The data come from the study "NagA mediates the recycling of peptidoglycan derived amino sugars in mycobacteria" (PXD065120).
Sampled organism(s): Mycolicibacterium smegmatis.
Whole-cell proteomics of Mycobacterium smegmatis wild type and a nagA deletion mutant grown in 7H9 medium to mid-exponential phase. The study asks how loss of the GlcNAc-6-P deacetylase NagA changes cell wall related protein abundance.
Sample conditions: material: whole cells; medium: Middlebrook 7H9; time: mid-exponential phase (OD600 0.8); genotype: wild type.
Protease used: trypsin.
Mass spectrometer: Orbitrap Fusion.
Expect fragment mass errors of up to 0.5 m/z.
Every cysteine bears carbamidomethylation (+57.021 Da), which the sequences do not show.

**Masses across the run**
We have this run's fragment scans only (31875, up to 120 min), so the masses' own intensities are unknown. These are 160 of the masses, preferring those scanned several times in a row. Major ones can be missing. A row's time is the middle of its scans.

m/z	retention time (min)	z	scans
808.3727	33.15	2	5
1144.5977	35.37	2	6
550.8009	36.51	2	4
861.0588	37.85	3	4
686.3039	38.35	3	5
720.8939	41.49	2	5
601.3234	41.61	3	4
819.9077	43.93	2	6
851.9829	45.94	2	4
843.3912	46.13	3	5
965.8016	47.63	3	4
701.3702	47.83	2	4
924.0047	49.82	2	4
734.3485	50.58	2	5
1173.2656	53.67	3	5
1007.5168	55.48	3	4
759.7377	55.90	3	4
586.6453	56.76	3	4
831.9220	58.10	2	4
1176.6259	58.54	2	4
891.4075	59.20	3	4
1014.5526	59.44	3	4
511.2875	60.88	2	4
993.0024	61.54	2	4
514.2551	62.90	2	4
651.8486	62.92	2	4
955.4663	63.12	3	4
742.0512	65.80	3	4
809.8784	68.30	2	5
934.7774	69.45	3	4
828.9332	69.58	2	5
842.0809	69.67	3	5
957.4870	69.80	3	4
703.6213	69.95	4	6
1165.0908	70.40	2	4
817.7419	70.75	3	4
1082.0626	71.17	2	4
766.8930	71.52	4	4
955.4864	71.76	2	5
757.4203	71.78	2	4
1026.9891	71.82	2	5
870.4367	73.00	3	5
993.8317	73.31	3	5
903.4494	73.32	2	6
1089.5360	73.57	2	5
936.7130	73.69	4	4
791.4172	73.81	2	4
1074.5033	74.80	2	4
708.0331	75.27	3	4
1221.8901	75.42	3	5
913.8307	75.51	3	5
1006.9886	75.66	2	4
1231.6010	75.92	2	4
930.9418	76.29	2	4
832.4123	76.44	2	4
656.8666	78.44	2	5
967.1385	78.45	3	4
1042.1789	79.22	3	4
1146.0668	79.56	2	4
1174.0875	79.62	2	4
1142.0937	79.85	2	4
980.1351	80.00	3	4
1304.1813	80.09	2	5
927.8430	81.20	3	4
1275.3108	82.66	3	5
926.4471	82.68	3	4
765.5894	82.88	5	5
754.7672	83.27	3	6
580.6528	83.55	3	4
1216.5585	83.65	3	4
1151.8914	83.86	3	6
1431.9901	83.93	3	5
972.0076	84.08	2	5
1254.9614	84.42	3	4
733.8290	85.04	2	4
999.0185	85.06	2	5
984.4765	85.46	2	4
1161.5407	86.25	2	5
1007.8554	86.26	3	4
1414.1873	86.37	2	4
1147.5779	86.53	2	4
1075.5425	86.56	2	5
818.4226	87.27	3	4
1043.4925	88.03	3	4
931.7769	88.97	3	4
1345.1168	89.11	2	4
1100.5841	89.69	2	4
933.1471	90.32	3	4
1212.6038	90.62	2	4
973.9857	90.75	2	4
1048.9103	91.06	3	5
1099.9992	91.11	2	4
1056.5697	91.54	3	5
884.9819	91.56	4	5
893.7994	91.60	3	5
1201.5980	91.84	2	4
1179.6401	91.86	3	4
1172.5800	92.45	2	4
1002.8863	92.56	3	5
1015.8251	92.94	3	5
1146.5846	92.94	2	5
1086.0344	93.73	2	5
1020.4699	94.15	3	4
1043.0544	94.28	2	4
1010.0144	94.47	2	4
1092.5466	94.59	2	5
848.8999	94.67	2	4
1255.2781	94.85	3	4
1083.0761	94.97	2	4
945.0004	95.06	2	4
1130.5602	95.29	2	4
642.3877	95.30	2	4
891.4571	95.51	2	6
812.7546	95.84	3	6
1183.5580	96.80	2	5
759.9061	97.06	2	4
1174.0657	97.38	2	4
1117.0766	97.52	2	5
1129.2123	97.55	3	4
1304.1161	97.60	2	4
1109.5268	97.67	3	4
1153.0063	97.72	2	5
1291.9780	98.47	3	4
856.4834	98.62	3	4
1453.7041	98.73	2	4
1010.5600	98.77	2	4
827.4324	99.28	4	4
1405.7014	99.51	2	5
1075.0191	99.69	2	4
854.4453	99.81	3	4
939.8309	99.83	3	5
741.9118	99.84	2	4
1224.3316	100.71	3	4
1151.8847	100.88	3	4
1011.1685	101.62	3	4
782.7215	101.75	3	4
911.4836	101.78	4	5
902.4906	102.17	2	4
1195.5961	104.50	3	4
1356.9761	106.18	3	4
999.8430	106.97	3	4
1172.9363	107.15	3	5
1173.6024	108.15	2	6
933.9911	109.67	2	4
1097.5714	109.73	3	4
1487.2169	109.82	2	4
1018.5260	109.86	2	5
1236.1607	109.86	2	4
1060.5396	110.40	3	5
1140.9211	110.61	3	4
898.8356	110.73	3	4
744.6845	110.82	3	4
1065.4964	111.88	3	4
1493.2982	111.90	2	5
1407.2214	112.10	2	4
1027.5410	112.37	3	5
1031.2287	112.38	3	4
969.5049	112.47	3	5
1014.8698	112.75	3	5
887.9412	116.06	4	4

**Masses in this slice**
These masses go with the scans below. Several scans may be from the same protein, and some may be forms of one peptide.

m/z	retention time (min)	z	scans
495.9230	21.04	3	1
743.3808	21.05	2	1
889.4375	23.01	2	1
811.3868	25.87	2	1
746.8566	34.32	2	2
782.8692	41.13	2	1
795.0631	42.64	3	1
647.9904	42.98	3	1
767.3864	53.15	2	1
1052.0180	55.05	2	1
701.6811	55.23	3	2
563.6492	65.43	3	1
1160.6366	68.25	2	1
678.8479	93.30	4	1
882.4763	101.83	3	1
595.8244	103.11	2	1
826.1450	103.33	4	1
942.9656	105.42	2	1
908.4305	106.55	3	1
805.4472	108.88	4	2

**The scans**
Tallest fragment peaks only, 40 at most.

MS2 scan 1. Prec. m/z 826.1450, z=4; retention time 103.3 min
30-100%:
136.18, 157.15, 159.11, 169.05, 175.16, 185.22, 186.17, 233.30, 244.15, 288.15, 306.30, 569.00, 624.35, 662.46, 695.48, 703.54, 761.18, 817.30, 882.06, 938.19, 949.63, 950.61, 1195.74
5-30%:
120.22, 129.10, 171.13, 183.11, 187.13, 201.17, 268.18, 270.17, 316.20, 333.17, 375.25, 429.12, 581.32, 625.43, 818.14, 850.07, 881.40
Ion assignments: [(120.22, "Imm-F"), (157.15, "a2 or y1-H2O"), (175.16, "y1"), (185.22, "b2"), (316.20, "y3-NH3"), (333.17, "y3"), (569.00, "y9^2"), (581.32, "y5"), (949.63, "b9")]
Match: ALANFLFGDDDALIQIDM[Oxidation]GEFHDRFTASR (60%)
From: ATP-dependent Clp protease ATP-binding subunit ClpC1 (clpC1, A0R574), if the peptide is right

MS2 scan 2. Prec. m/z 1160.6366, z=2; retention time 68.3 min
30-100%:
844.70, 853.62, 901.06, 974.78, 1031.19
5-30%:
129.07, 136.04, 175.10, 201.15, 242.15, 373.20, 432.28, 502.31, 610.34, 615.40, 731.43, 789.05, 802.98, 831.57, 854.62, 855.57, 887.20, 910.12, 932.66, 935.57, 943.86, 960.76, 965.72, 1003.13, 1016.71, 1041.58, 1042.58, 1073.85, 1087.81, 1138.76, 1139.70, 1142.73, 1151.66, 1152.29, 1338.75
Ion assignments: [(129.07, "a1 or y1-H2O"), (242.15, "y2-H2O"), (373.20, "y3"), (432.28, "b3"), (502.31, "y4"), (610.34, "b5-H2O"), (615.40, "y5"), (802.98, "b14^2"), (844.70, "b15-H2O^2"), (853.62, "y7"), (854.62, "y7 13C"), (855.57, "b7"), (901.06, "b16-H2O^2"), (910.12, "b16^2"), (974.78, "b17^2"), (1031.19, "b18^2"), (1041.58, "b9"), (1073.85, "y19-H2O^2"), (1087.81, "b19^2"), (1138.76, "b10"), (1139.70, "b10 13C"), (1151.66, "precursor-H2O^2"), (1338.75, "b12")]
Match: RFQPVQVGEPTVEHTIEILK (99%)
From: ATP-dependent Clp protease ATP-binding subunit ClpC1 (clpC1, A0R574)

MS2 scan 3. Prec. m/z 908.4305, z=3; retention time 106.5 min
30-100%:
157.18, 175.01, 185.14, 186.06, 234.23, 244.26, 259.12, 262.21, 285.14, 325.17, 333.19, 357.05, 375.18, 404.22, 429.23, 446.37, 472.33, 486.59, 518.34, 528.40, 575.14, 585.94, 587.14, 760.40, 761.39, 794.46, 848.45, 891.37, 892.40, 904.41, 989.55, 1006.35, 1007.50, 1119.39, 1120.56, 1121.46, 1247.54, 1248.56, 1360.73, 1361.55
Ion assignments: [(157.18, "a2 or y1-H2O"), (175.01, "y1"), (185.14, "b2"), (446.37, "y7^2"), (760.40, "y6"), (891.37, "y7"), (1006.35, "y8"), (1007.50, "y8 13C"), (1119.39, "y9"), (1247.54, "y10"), (1248.56, "y10 13C"), (1360.73, "y11"), (1361.55, "y11 13C")]
Match: ALANFLFGDDDALIQIDMGEFHDR (90%)
From: ATP-dependent Clp protease ATP-binding subunit ClpC1 (clpC1, A0R574)

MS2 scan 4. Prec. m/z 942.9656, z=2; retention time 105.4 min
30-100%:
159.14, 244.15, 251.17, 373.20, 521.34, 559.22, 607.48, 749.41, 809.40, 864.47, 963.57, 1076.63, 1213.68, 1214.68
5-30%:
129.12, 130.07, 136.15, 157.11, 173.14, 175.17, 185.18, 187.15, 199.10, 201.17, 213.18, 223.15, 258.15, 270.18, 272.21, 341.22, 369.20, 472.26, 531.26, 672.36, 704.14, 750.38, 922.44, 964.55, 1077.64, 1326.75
Ion assignments: [(157.11, "y1-H2O"), (159.14, "Imm-W"), (173.14, "b2"), (175.17, "y1"), (244.15, "b3"), (373.20, "b4"), (521.34, "y5"), (531.26, "a5"), (559.22, "b5"), (607.48, "y11^2"), (672.36, "b6"), (749.41, "y7"), (750.38, "y7 13C"), (809.40, "b7"), (864.47, "y8"), (922.44, "b8"), (963.57, "y9"), (964.55, "y9 13C"), (1076.63, "y10"), (1077.64, "y10 13C"), (1213.68, "y11"), (1214.68, "y11 13C"), (1326.75, "y12")]
Match: DGAEWIHLVDLDAAFGR (99%)
From: Phosphoribosyl isomerase A (priA, I7G8S0)

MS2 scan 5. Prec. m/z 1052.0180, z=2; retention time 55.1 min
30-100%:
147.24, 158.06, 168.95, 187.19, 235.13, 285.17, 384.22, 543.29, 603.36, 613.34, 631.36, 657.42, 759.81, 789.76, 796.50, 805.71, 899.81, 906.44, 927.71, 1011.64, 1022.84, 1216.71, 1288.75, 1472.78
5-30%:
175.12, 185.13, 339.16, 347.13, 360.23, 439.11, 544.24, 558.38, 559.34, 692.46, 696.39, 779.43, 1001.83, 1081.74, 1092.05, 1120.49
Ion assignments: [(175.12, "y1"), (347.13, "b4"), (360.23, "y3-NH3"), (603.36, "a6"), (613.34, "b6-H2O"), (631.36, "b6"), (789.76, "y7"), (805.71, "y16^2"), (1001.83, "y20^2"), (1288.75, "y13"), (1472.78, "y15")]
Match: TSTGFHPSGGASVQAVEIMAR (90%)
From: Deoxyribose-phosphate aldolase (deoC, I7F743)

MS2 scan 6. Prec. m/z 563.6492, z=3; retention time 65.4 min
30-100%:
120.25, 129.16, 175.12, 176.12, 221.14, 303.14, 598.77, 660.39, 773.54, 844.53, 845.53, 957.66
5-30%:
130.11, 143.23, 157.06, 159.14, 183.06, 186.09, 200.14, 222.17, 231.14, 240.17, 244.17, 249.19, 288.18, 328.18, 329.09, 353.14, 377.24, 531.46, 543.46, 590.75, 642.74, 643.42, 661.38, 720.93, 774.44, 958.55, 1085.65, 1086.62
Ion assignments: [(120.25, "Imm-F"), (175.12, "y1"), (221.14, "a2"), (231.14, "b2-H2O"), (249.19, "b2"), (288.18, "b3-H2O"), (303.14, "y2"), (377.24, "a4"), (531.46, "y4"), (543.46, "y9^2"), (642.74, "y11^2"), (660.39, "y5"), (661.38, "y5 13C"), (720.93, "y13^2"), (773.54, "y6"), (774.44, "y6 13C"), (844.53, "y7"), (957.66, "y8"), (958.55, "y8 13C"), (1085.65, "y9"), (1086.62, "y9 13C")]
Match: FTGVAQQLALEVEKR (99%)
From: ATP-dependent 6-phosphofructokinase (pfkA, I7G6C4)

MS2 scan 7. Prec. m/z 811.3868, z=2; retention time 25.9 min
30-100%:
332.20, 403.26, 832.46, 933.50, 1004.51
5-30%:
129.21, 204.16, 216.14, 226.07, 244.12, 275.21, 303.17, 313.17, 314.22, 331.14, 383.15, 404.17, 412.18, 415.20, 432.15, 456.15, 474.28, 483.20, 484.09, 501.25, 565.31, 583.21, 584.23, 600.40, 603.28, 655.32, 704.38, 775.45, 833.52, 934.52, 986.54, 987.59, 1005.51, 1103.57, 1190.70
Ion assignments: [(204.16, "y2"), (275.21, "y3"), (303.17, "b3"), (332.20, "y4"), (403.26, "y5"), (415.20, "b4-NH3"), (432.15, "b4"), (474.28, "y6"), (501.25, "b5-H2O"), (600.40, "b6-H2O"), (603.28, "y7"), (704.38, "y8"), (775.45, "y9"), (832.46, "y10"), (833.52, "y10 13C"), (933.50, "y11"), (934.52, "y11 13C"), (986.54, "y12-H2O"), (987.59, "y12-H2O 13C"), (1004.51, "y12"), (1005.51, "y12 13C"), (1103.57, "y13"), (1190.70, "y14")]
Match: TSNESVATGATEAAGAGK (99%)
From: Phosphoribosyl isomerase A (priA, I7G8S0)

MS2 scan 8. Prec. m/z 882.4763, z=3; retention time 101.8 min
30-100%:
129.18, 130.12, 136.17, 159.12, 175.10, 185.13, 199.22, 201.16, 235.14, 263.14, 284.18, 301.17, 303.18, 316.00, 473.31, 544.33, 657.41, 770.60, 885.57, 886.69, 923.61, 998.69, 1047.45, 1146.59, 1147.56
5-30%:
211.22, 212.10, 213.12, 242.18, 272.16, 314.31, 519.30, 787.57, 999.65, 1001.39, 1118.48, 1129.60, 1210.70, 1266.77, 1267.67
Ion assignments: [(136.17, "Imm-Y"), (175.10, "y1"), (235.14, "a2"), (263.14, "b2"), (303.18, "y3"), (473.31, "y5"), (544.33, "y6"), (657.41, "y7"), (770.60, "y8"), (885.57, "y9"), (998.69, "y10"), (999.65, "y10 13C"), (1266.77, "y13"), (1267.67, "y13 13C")]
Match: YVVTDVSKDGTLTGPNLDLLAAVAGR (90%)
From: Phosphoribosyl isomerase A (priA, I7G8S0)

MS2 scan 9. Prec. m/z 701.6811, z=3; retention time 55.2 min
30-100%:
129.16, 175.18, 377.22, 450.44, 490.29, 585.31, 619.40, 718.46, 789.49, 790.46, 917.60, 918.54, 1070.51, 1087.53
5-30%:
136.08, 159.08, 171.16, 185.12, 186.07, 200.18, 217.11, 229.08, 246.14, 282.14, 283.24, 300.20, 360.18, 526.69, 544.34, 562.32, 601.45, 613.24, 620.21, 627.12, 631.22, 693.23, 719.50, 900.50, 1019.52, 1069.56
Same neutral mass as scan 5, in a different charge state and at about the same time. Shared peaks include scan 5's b6, y1 and y7.
Ion assignments: [(171.16, "b2-H2O"), (175.18, "y1"), (246.14, "y2"), (360.18, "y3-NH3"), (377.22, "y3"), (490.29, "y4"), (544.34, "b12^2"), (601.45, "y5-H2O"), (613.24, "b6-H2O"), (619.40, "y5"), (620.21, "y5 13C"), (631.22, "b6"), (693.23, "b15^2"), (718.46, "y6"), (719.50, "y6 13C"), (789.49, "y7"), (790.46, "y7 13C"), (900.50, "y8-NH3"), (917.60, "y8"), (918.54, "y8 13C"), (1069.56, "b12-H2O"), (1087.53, "b12")]
Match: TSTGFHPSGGASVQAVEIMAR (99%)
From: Deoxyribose-phosphate aldolase (deoC, I7F743)

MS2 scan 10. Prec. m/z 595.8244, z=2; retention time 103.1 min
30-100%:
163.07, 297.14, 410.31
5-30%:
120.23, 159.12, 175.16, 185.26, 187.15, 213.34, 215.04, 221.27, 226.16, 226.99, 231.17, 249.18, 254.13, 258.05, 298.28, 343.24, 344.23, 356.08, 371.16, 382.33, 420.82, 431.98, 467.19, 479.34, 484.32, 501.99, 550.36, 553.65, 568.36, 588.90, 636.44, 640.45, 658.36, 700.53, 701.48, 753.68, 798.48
Ion assignments: [(163.07, "y2"), (221.27, "a2"), (231.17, "b2-H2O"), (249.18, "b2"), (640.45, "b6-H2O"), (658.36, "b6")]
Match: FTLPQALSAVSG (90%)
From: Phosphoribosyl isomerase A (priA, I7G8S0)

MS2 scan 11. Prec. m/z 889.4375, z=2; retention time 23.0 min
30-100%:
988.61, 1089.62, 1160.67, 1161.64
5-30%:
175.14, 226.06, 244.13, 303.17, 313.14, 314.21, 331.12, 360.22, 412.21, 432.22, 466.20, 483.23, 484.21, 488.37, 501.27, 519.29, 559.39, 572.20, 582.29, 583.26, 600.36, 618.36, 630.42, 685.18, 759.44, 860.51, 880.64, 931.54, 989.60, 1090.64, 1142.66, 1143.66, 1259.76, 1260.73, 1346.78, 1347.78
Compared with scan 7, this peptide measures about 156.10 Da heavier. Recurring here: scan 7's b3 and b4. Moved by the same mass: scan 7's y2 to 360.22 (y3 here), y4 to 488.37 (y5 here), y5 to 559.39 (y6 here), y6 to 630.42 (y7 here), y7 to 759.44 (y8 here).
Ion assignments: [(175.14, "y1"), (303.17, "b3"), (360.22, "y3"), (432.22, "b4"), (466.20, "y10^2"), (488.37, "y5"), (501.27, "b5-H2O"), (519.29, "b5"), (559.39, "y6"), (600.36, "b6-H2O"), (618.36, "b6"), (630.42, "y7"), (759.44, "y8"), (860.51, "y9"), (880.64, "precursor-H2O^2"), (931.54, "y10"), (988.61, "y11"), (989.60, "y11 13C"), (1089.62, "y12"), (1090.64, "y12 13C"), (1142.66, "y13-H2O"), (1160.67, "y13"), (1161.64, "y13 13C"), (1259.76, "y14"), (1260.73, "y14 13C"), (1346.78, "y15"), (1347.78, "y15 13C")]
Match: TSNESVATGATEAAGAGKR (99%)
From: Phosphoribosyl isomerase A (priA, I7G8S0)

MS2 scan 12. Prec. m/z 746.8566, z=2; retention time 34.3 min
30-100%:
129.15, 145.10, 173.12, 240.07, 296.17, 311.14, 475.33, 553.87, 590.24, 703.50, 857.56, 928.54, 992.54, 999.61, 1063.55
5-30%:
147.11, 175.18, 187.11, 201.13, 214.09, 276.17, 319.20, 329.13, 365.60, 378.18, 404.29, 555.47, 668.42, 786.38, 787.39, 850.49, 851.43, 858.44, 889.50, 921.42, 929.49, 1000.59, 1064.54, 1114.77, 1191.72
Ion assignments: [(145.10, "a2"), (173.12, "b2"), (175.18, "y1"), (276.17, "y2"), (404.29, "y4"), (475.33, "y5"), (590.24, "y6"), (703.50, "y7"), (850.49, "y8"), (921.42, "y9"), (992.54, "y10"), (1063.55, "y11"), (1064.54, "y11 13C"), (1191.72, "y12")]
Match: TAEQAAAM[Oxidation]LDAGATR (99%)
From: Deoxyribose-phosphate aldolase (deoC, I7F743)

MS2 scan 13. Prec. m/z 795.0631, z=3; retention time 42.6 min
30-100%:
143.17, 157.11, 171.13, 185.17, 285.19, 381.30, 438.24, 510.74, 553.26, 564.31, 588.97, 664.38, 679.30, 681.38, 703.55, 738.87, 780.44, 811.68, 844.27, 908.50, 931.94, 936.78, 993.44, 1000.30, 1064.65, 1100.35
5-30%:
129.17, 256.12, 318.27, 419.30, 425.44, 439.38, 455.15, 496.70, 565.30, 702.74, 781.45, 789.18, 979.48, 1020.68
Ion assignments: [(157.11, "y1-H2O or a2"), (185.17, "b2"), (256.12, "b3"), (419.30, "y4-NH3"), (455.15, "y9^2"), (510.74, "b10^2"), (564.31, "y6"), (565.30, "y6 13C"), (588.97, "b12^2"), (679.30, "y7"), (702.74, "b14^2"), (738.87, "b15^2"), (780.44, "y8"), (781.45, "y8 13C"), (789.18, "precursor-H2O^3"), (908.50, "y9"), (931.94, "y19^2"), (979.48, "y10"), (1000.30, "y20^2"), (1020.68, "b10"), (1064.65, "y21^2"), (1100.35, "y22^2")]
Match: AIAEHGDRVAVGLDAQTDGAGGFR (99%)
From: Phosphoribosyl isomerase A (priA, I7G8S0)

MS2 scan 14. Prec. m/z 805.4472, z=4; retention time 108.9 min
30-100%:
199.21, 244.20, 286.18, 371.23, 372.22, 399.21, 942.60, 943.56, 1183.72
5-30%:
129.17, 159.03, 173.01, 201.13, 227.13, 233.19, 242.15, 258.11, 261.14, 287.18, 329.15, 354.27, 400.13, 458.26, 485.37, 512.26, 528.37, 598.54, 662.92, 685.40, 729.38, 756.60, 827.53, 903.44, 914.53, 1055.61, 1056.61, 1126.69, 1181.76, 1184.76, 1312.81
Ion assignments: [(129.17, "y1-H2O"), (173.01, "b2"), (227.13, "y2-NH3"), (244.20, "y2"), (258.11, "a3"), (286.18, "b3"), (354.27, "y3-H2O"), (371.23, "a4"), (399.21, "b4"), (400.13, "b4 13C"), (485.37, "y4"), (512.26, "b5"), (528.37, "y10^2 or y17^3"), (598.54, "y5"), (685.40, "y6"), (756.60, "y7 or y16^2"), (827.53, "y8"), (903.44, "y27^3"), (942.60, "y9"), (943.56, "y9 13C"), (1055.61, "y10"), (1056.61, "y10 13C"), (1126.69, "y11"), (1183.72, "y12"), (1184.76, "y12 13C"), (1312.81, "y13")]
Match: GDIILFIDELHTLVGAGAAEGAIDAASILKPK (99%)
From: ATP-dependent Clp protease ATP-binding subunit ClpC1 (clpC1, A0R574)

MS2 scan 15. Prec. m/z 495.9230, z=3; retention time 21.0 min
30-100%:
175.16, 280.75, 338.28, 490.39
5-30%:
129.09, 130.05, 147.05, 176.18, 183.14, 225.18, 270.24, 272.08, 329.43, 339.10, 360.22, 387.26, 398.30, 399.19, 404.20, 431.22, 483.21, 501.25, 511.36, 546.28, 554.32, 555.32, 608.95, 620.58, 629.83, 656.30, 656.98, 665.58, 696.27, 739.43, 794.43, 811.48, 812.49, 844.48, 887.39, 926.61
Ion assignments: [(129.09, "a1"), (175.16, "y1"), (270.24, "b2"), (272.08, "y2-H2O"), (280.75, "y4^2"), (338.28, "y5^2"), (398.30, "b3"), (404.20, "y3"), (511.36, "b4"), (608.95, "y10^2"), (656.30, "b11^2 or y11-H2O^2"), (665.58, "y11^2"), (794.43, "b7-NH3"), (811.48, "b7"), (812.49, "b7 13C"), (887.39, "y7-NH3"), (926.61, "b8")]
Match: RIQLANDDRNDR (99%)
From: ATP-dependent 6-phosphofructokinase (pfkA, I7G6C4)

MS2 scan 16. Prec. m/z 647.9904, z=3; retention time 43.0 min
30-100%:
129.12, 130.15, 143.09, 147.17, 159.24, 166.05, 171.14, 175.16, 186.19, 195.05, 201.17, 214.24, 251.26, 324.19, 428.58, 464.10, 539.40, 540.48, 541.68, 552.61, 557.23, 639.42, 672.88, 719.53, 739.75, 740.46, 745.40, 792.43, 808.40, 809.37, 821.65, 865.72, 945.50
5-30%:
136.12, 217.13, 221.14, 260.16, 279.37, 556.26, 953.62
Ion assignments: [(136.12, "Imm-Y"), (159.24, "Imm-W"), (175.16, "y1"), (186.19, "a2"), (214.24, "b2"), (279.37, "y4^2"), (428.58, "y3"), (557.23, "y4"), (739.75, "y11^2"), (808.40, "y12^2")]
Match: NVIHWEVTQYDEPRR (99%)
From: Polyketide cyclase / dehydrase and lipid transport (MSMEG_3418, A0QXT4)

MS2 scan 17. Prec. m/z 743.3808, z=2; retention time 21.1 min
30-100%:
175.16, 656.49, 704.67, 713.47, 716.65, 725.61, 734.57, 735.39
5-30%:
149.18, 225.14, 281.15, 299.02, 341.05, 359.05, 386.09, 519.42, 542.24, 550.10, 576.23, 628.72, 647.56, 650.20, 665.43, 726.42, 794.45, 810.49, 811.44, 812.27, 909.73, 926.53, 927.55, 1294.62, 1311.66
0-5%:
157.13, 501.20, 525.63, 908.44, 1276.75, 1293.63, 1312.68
The same neutral mass as scan 15, at another charge and at about the same time. The peaks in common include that scan's b7, b8, y1 and y11^2.
Ion assignments: [(157.13, "y1-H2O"), (175.16, "y1"), (386.09, "y3-H2O"), (542.24, "y4-H2O or b9^2"), (647.56, "b11-H2O^2"), (656.49, "b11^2 or y11-H2O^2"), (665.43, "y11^2"), (734.57, "precursor-H2O^2"), (794.45, "b7-NH3"), (811.44, "b7"), (812.27, "b7 13C"), (908.44, "b8-H2O"), (926.53, "b8"), (927.55, "b8 13C"), (1293.63, "b11-H2O"), (1294.62, "b11-NH3"), (1311.66, "b11")]
Match: RIQLANDDRNDR (90%)
From: ATP-dependent 6-phosphofructokinase (pfkA, I7G6C4)

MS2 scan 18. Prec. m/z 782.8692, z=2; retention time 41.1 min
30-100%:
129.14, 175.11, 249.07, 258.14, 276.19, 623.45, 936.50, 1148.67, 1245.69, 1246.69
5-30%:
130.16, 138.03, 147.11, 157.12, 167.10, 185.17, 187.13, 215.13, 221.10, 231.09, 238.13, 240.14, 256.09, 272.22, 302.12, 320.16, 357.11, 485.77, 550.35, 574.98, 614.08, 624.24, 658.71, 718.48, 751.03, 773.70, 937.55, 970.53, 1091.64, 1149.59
Ion assignments: [(129.14, "y1-H2O"), (147.11, "y1"), (221.10, "a2"), (231.09, "b2-H2O"), (249.07, "b2"), (258.14, "y2-H2O"), (276.19, "y2"), (302.12, "b3-H2O"), (320.16, "b3"), (574.98, "y9^2"), (623.45, "y10^2"), (773.70, "precursor-H2O^2"), (936.50, "y7"), (937.55, "y7 13C"), (1148.67, "y9"), (1149.59, "y9 13C"), (1245.69, "y10"), (1246.69, "y10 13C")]
Match: M[Oxidation]TAPPDLREFDEK (99%)
From: ATP-dependent Clp protease ATP-binding subunit ClpC1 (clpC1, A0R574)

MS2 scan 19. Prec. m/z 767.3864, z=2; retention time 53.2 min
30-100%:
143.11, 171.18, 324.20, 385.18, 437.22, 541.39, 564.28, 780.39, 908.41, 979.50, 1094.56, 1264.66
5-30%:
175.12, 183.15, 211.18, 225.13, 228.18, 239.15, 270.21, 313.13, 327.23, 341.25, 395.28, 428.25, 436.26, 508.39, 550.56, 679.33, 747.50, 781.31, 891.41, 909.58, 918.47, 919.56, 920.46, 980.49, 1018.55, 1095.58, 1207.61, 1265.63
Relative to scan 13, the neutral mass is about 849.41 Da lighter. Shared peaks include scan 13's y6, y7, y8, y9 and y10. Moved by the same mass: that scan's b10 to 171.18 (b2 here).
Ion assignments: [(143.11, "a2"), (171.18, "b2"), (175.12, "y1"), (270.21, "b3"), (327.23, "b4"), (436.26, "y4"), (564.28, "y6"), (679.33, "y7"), (780.39, "y8"), (781.31, "y8 13C"), (891.41, "y9-NH3"), (908.41, "y9"), (909.58, "y9 13C"), (979.50, "y10"), (980.49, "y10 13C"), (1094.56, "y11"), (1095.58, "y11 13C"), (1207.61, "y12"), (1264.66, "y13"), (1265.63, "y13 13C")]
Match: VAVGLDAQTDGAGGFR (99%)
From: Phosphoribosyl isomerase A (priA, I7G8S0)

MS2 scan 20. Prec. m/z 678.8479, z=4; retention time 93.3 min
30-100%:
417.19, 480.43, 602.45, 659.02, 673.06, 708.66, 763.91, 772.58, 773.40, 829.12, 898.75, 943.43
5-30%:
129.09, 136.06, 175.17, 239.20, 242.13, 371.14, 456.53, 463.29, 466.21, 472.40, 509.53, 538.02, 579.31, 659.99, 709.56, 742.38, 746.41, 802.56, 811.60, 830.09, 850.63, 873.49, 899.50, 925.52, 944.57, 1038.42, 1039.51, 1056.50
Ion assignments: [(136.06, "Imm-Y"), (175.17, "y1"), (417.19, "y4"), (466.21, "b4"), (472.40, "b8^2"), (480.43, "y9^2"), (538.02, "y10^2"), (579.31, "b5"), (602.45, "y11^2"), (659.02, "y12^2"), (708.66, "y13^2"), (742.38, "b6"), (746.41, "y7"), (772.58, "y14^2"), (829.12, "y15^2"), (925.52, "b8-H2O"), (943.43, "b8"), (944.57, "b8 13C"), (1038.42, "b9-H2O"), (1056.50, "b9")]
Match: AHQEIYNSLLQVLEDGRLTDGQGR (99%)
From: ATP-dependent Clp protease ATP-binding subunit ClpC1 (clpC1, A0R574)

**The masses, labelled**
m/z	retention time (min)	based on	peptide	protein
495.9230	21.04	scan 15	RIQLANDDRNDR	pfkA
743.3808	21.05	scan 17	RIQLANDDRNDR	pfkA
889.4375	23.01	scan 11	TSNESVATGATEAAGAGKR	priA
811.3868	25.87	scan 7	TSNESVATGATEAAGAGK	priA
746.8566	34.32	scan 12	TAEQAAAM[Oxidation]LDAGATR	deoC
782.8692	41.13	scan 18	M[Oxidation]TAPPDLREFDEK	clpC1
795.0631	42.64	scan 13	AIAEHGDRVAVGLDAQTDGAGGFR	priA
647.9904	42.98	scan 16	NVIHWEVTQYDEPRR	Polyketide cyclase / dehydrase and lipid transport (A0QXT4)
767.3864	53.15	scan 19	VAVGLDAQTDGAGGFR	priA
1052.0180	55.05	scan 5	TSTGFHPSGGASVQAVEIMAR	deoC
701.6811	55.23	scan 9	TSTGFHPSGGASVQAVEIMAR	deoC
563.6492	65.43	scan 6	FTGVAQQLALEVEKR	pfkA
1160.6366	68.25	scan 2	RFQPVQVGEPTVEHTIEILK	clpC1
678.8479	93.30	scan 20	AHQEIYNSLLQVLEDGRLTDGQGR	clpC1
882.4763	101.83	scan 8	YVVTDVSKDGTLTGPNLDLLAAVAGR	priA
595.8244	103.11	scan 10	FTLPQALSAVSG	priA
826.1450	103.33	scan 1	ALANFLFGDDDALIQIDM[Oxidation]GEFHDRFTASR (uncertain)	clpC1, if the peptide is right
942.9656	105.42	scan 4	DGAEWIHLVDLDAAFGR	priA
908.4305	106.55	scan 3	ALANFLFGDDDALIQIDMGEFHDR	clpC1
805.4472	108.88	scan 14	GDIILFIDELHTLVGAGAAEGAIDAASILKPK	clpC1

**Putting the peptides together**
- Scans 2, 3, 14, 18 and 20: 5 peptides of ATP-dependent Clp protease ATP-binding subunit ClpC1 (clpC1, A0R574). These scans cover residues 280-311, 341-360, 415-427, 565-588 and 630-653 of its 848 residues. Scan 1 may belong here too.
- Scans 4, 7, 8, 10, 11, 13 and 19: 7 peptides of Phosphoribosyl isomerase A (priA, I7G8S0). These scans cover residues 2-20, 62-78, 135-158, 186-211 and 253-264 of its 264 residues.
- Scans 5, 9 and 12: 2 peptides of Deoxyribose-phosphate aldolase (deoC, I7F743). These scans cover residues 161-181 and 197-211 of its 227 residues.
- Scans 6, 15 and 17: 2 peptides of ATP-dependent 6-phosphofructokinase (pfkA, I7G6C4). These scans cover residues 49-60 and 247-261 of its 365 residues.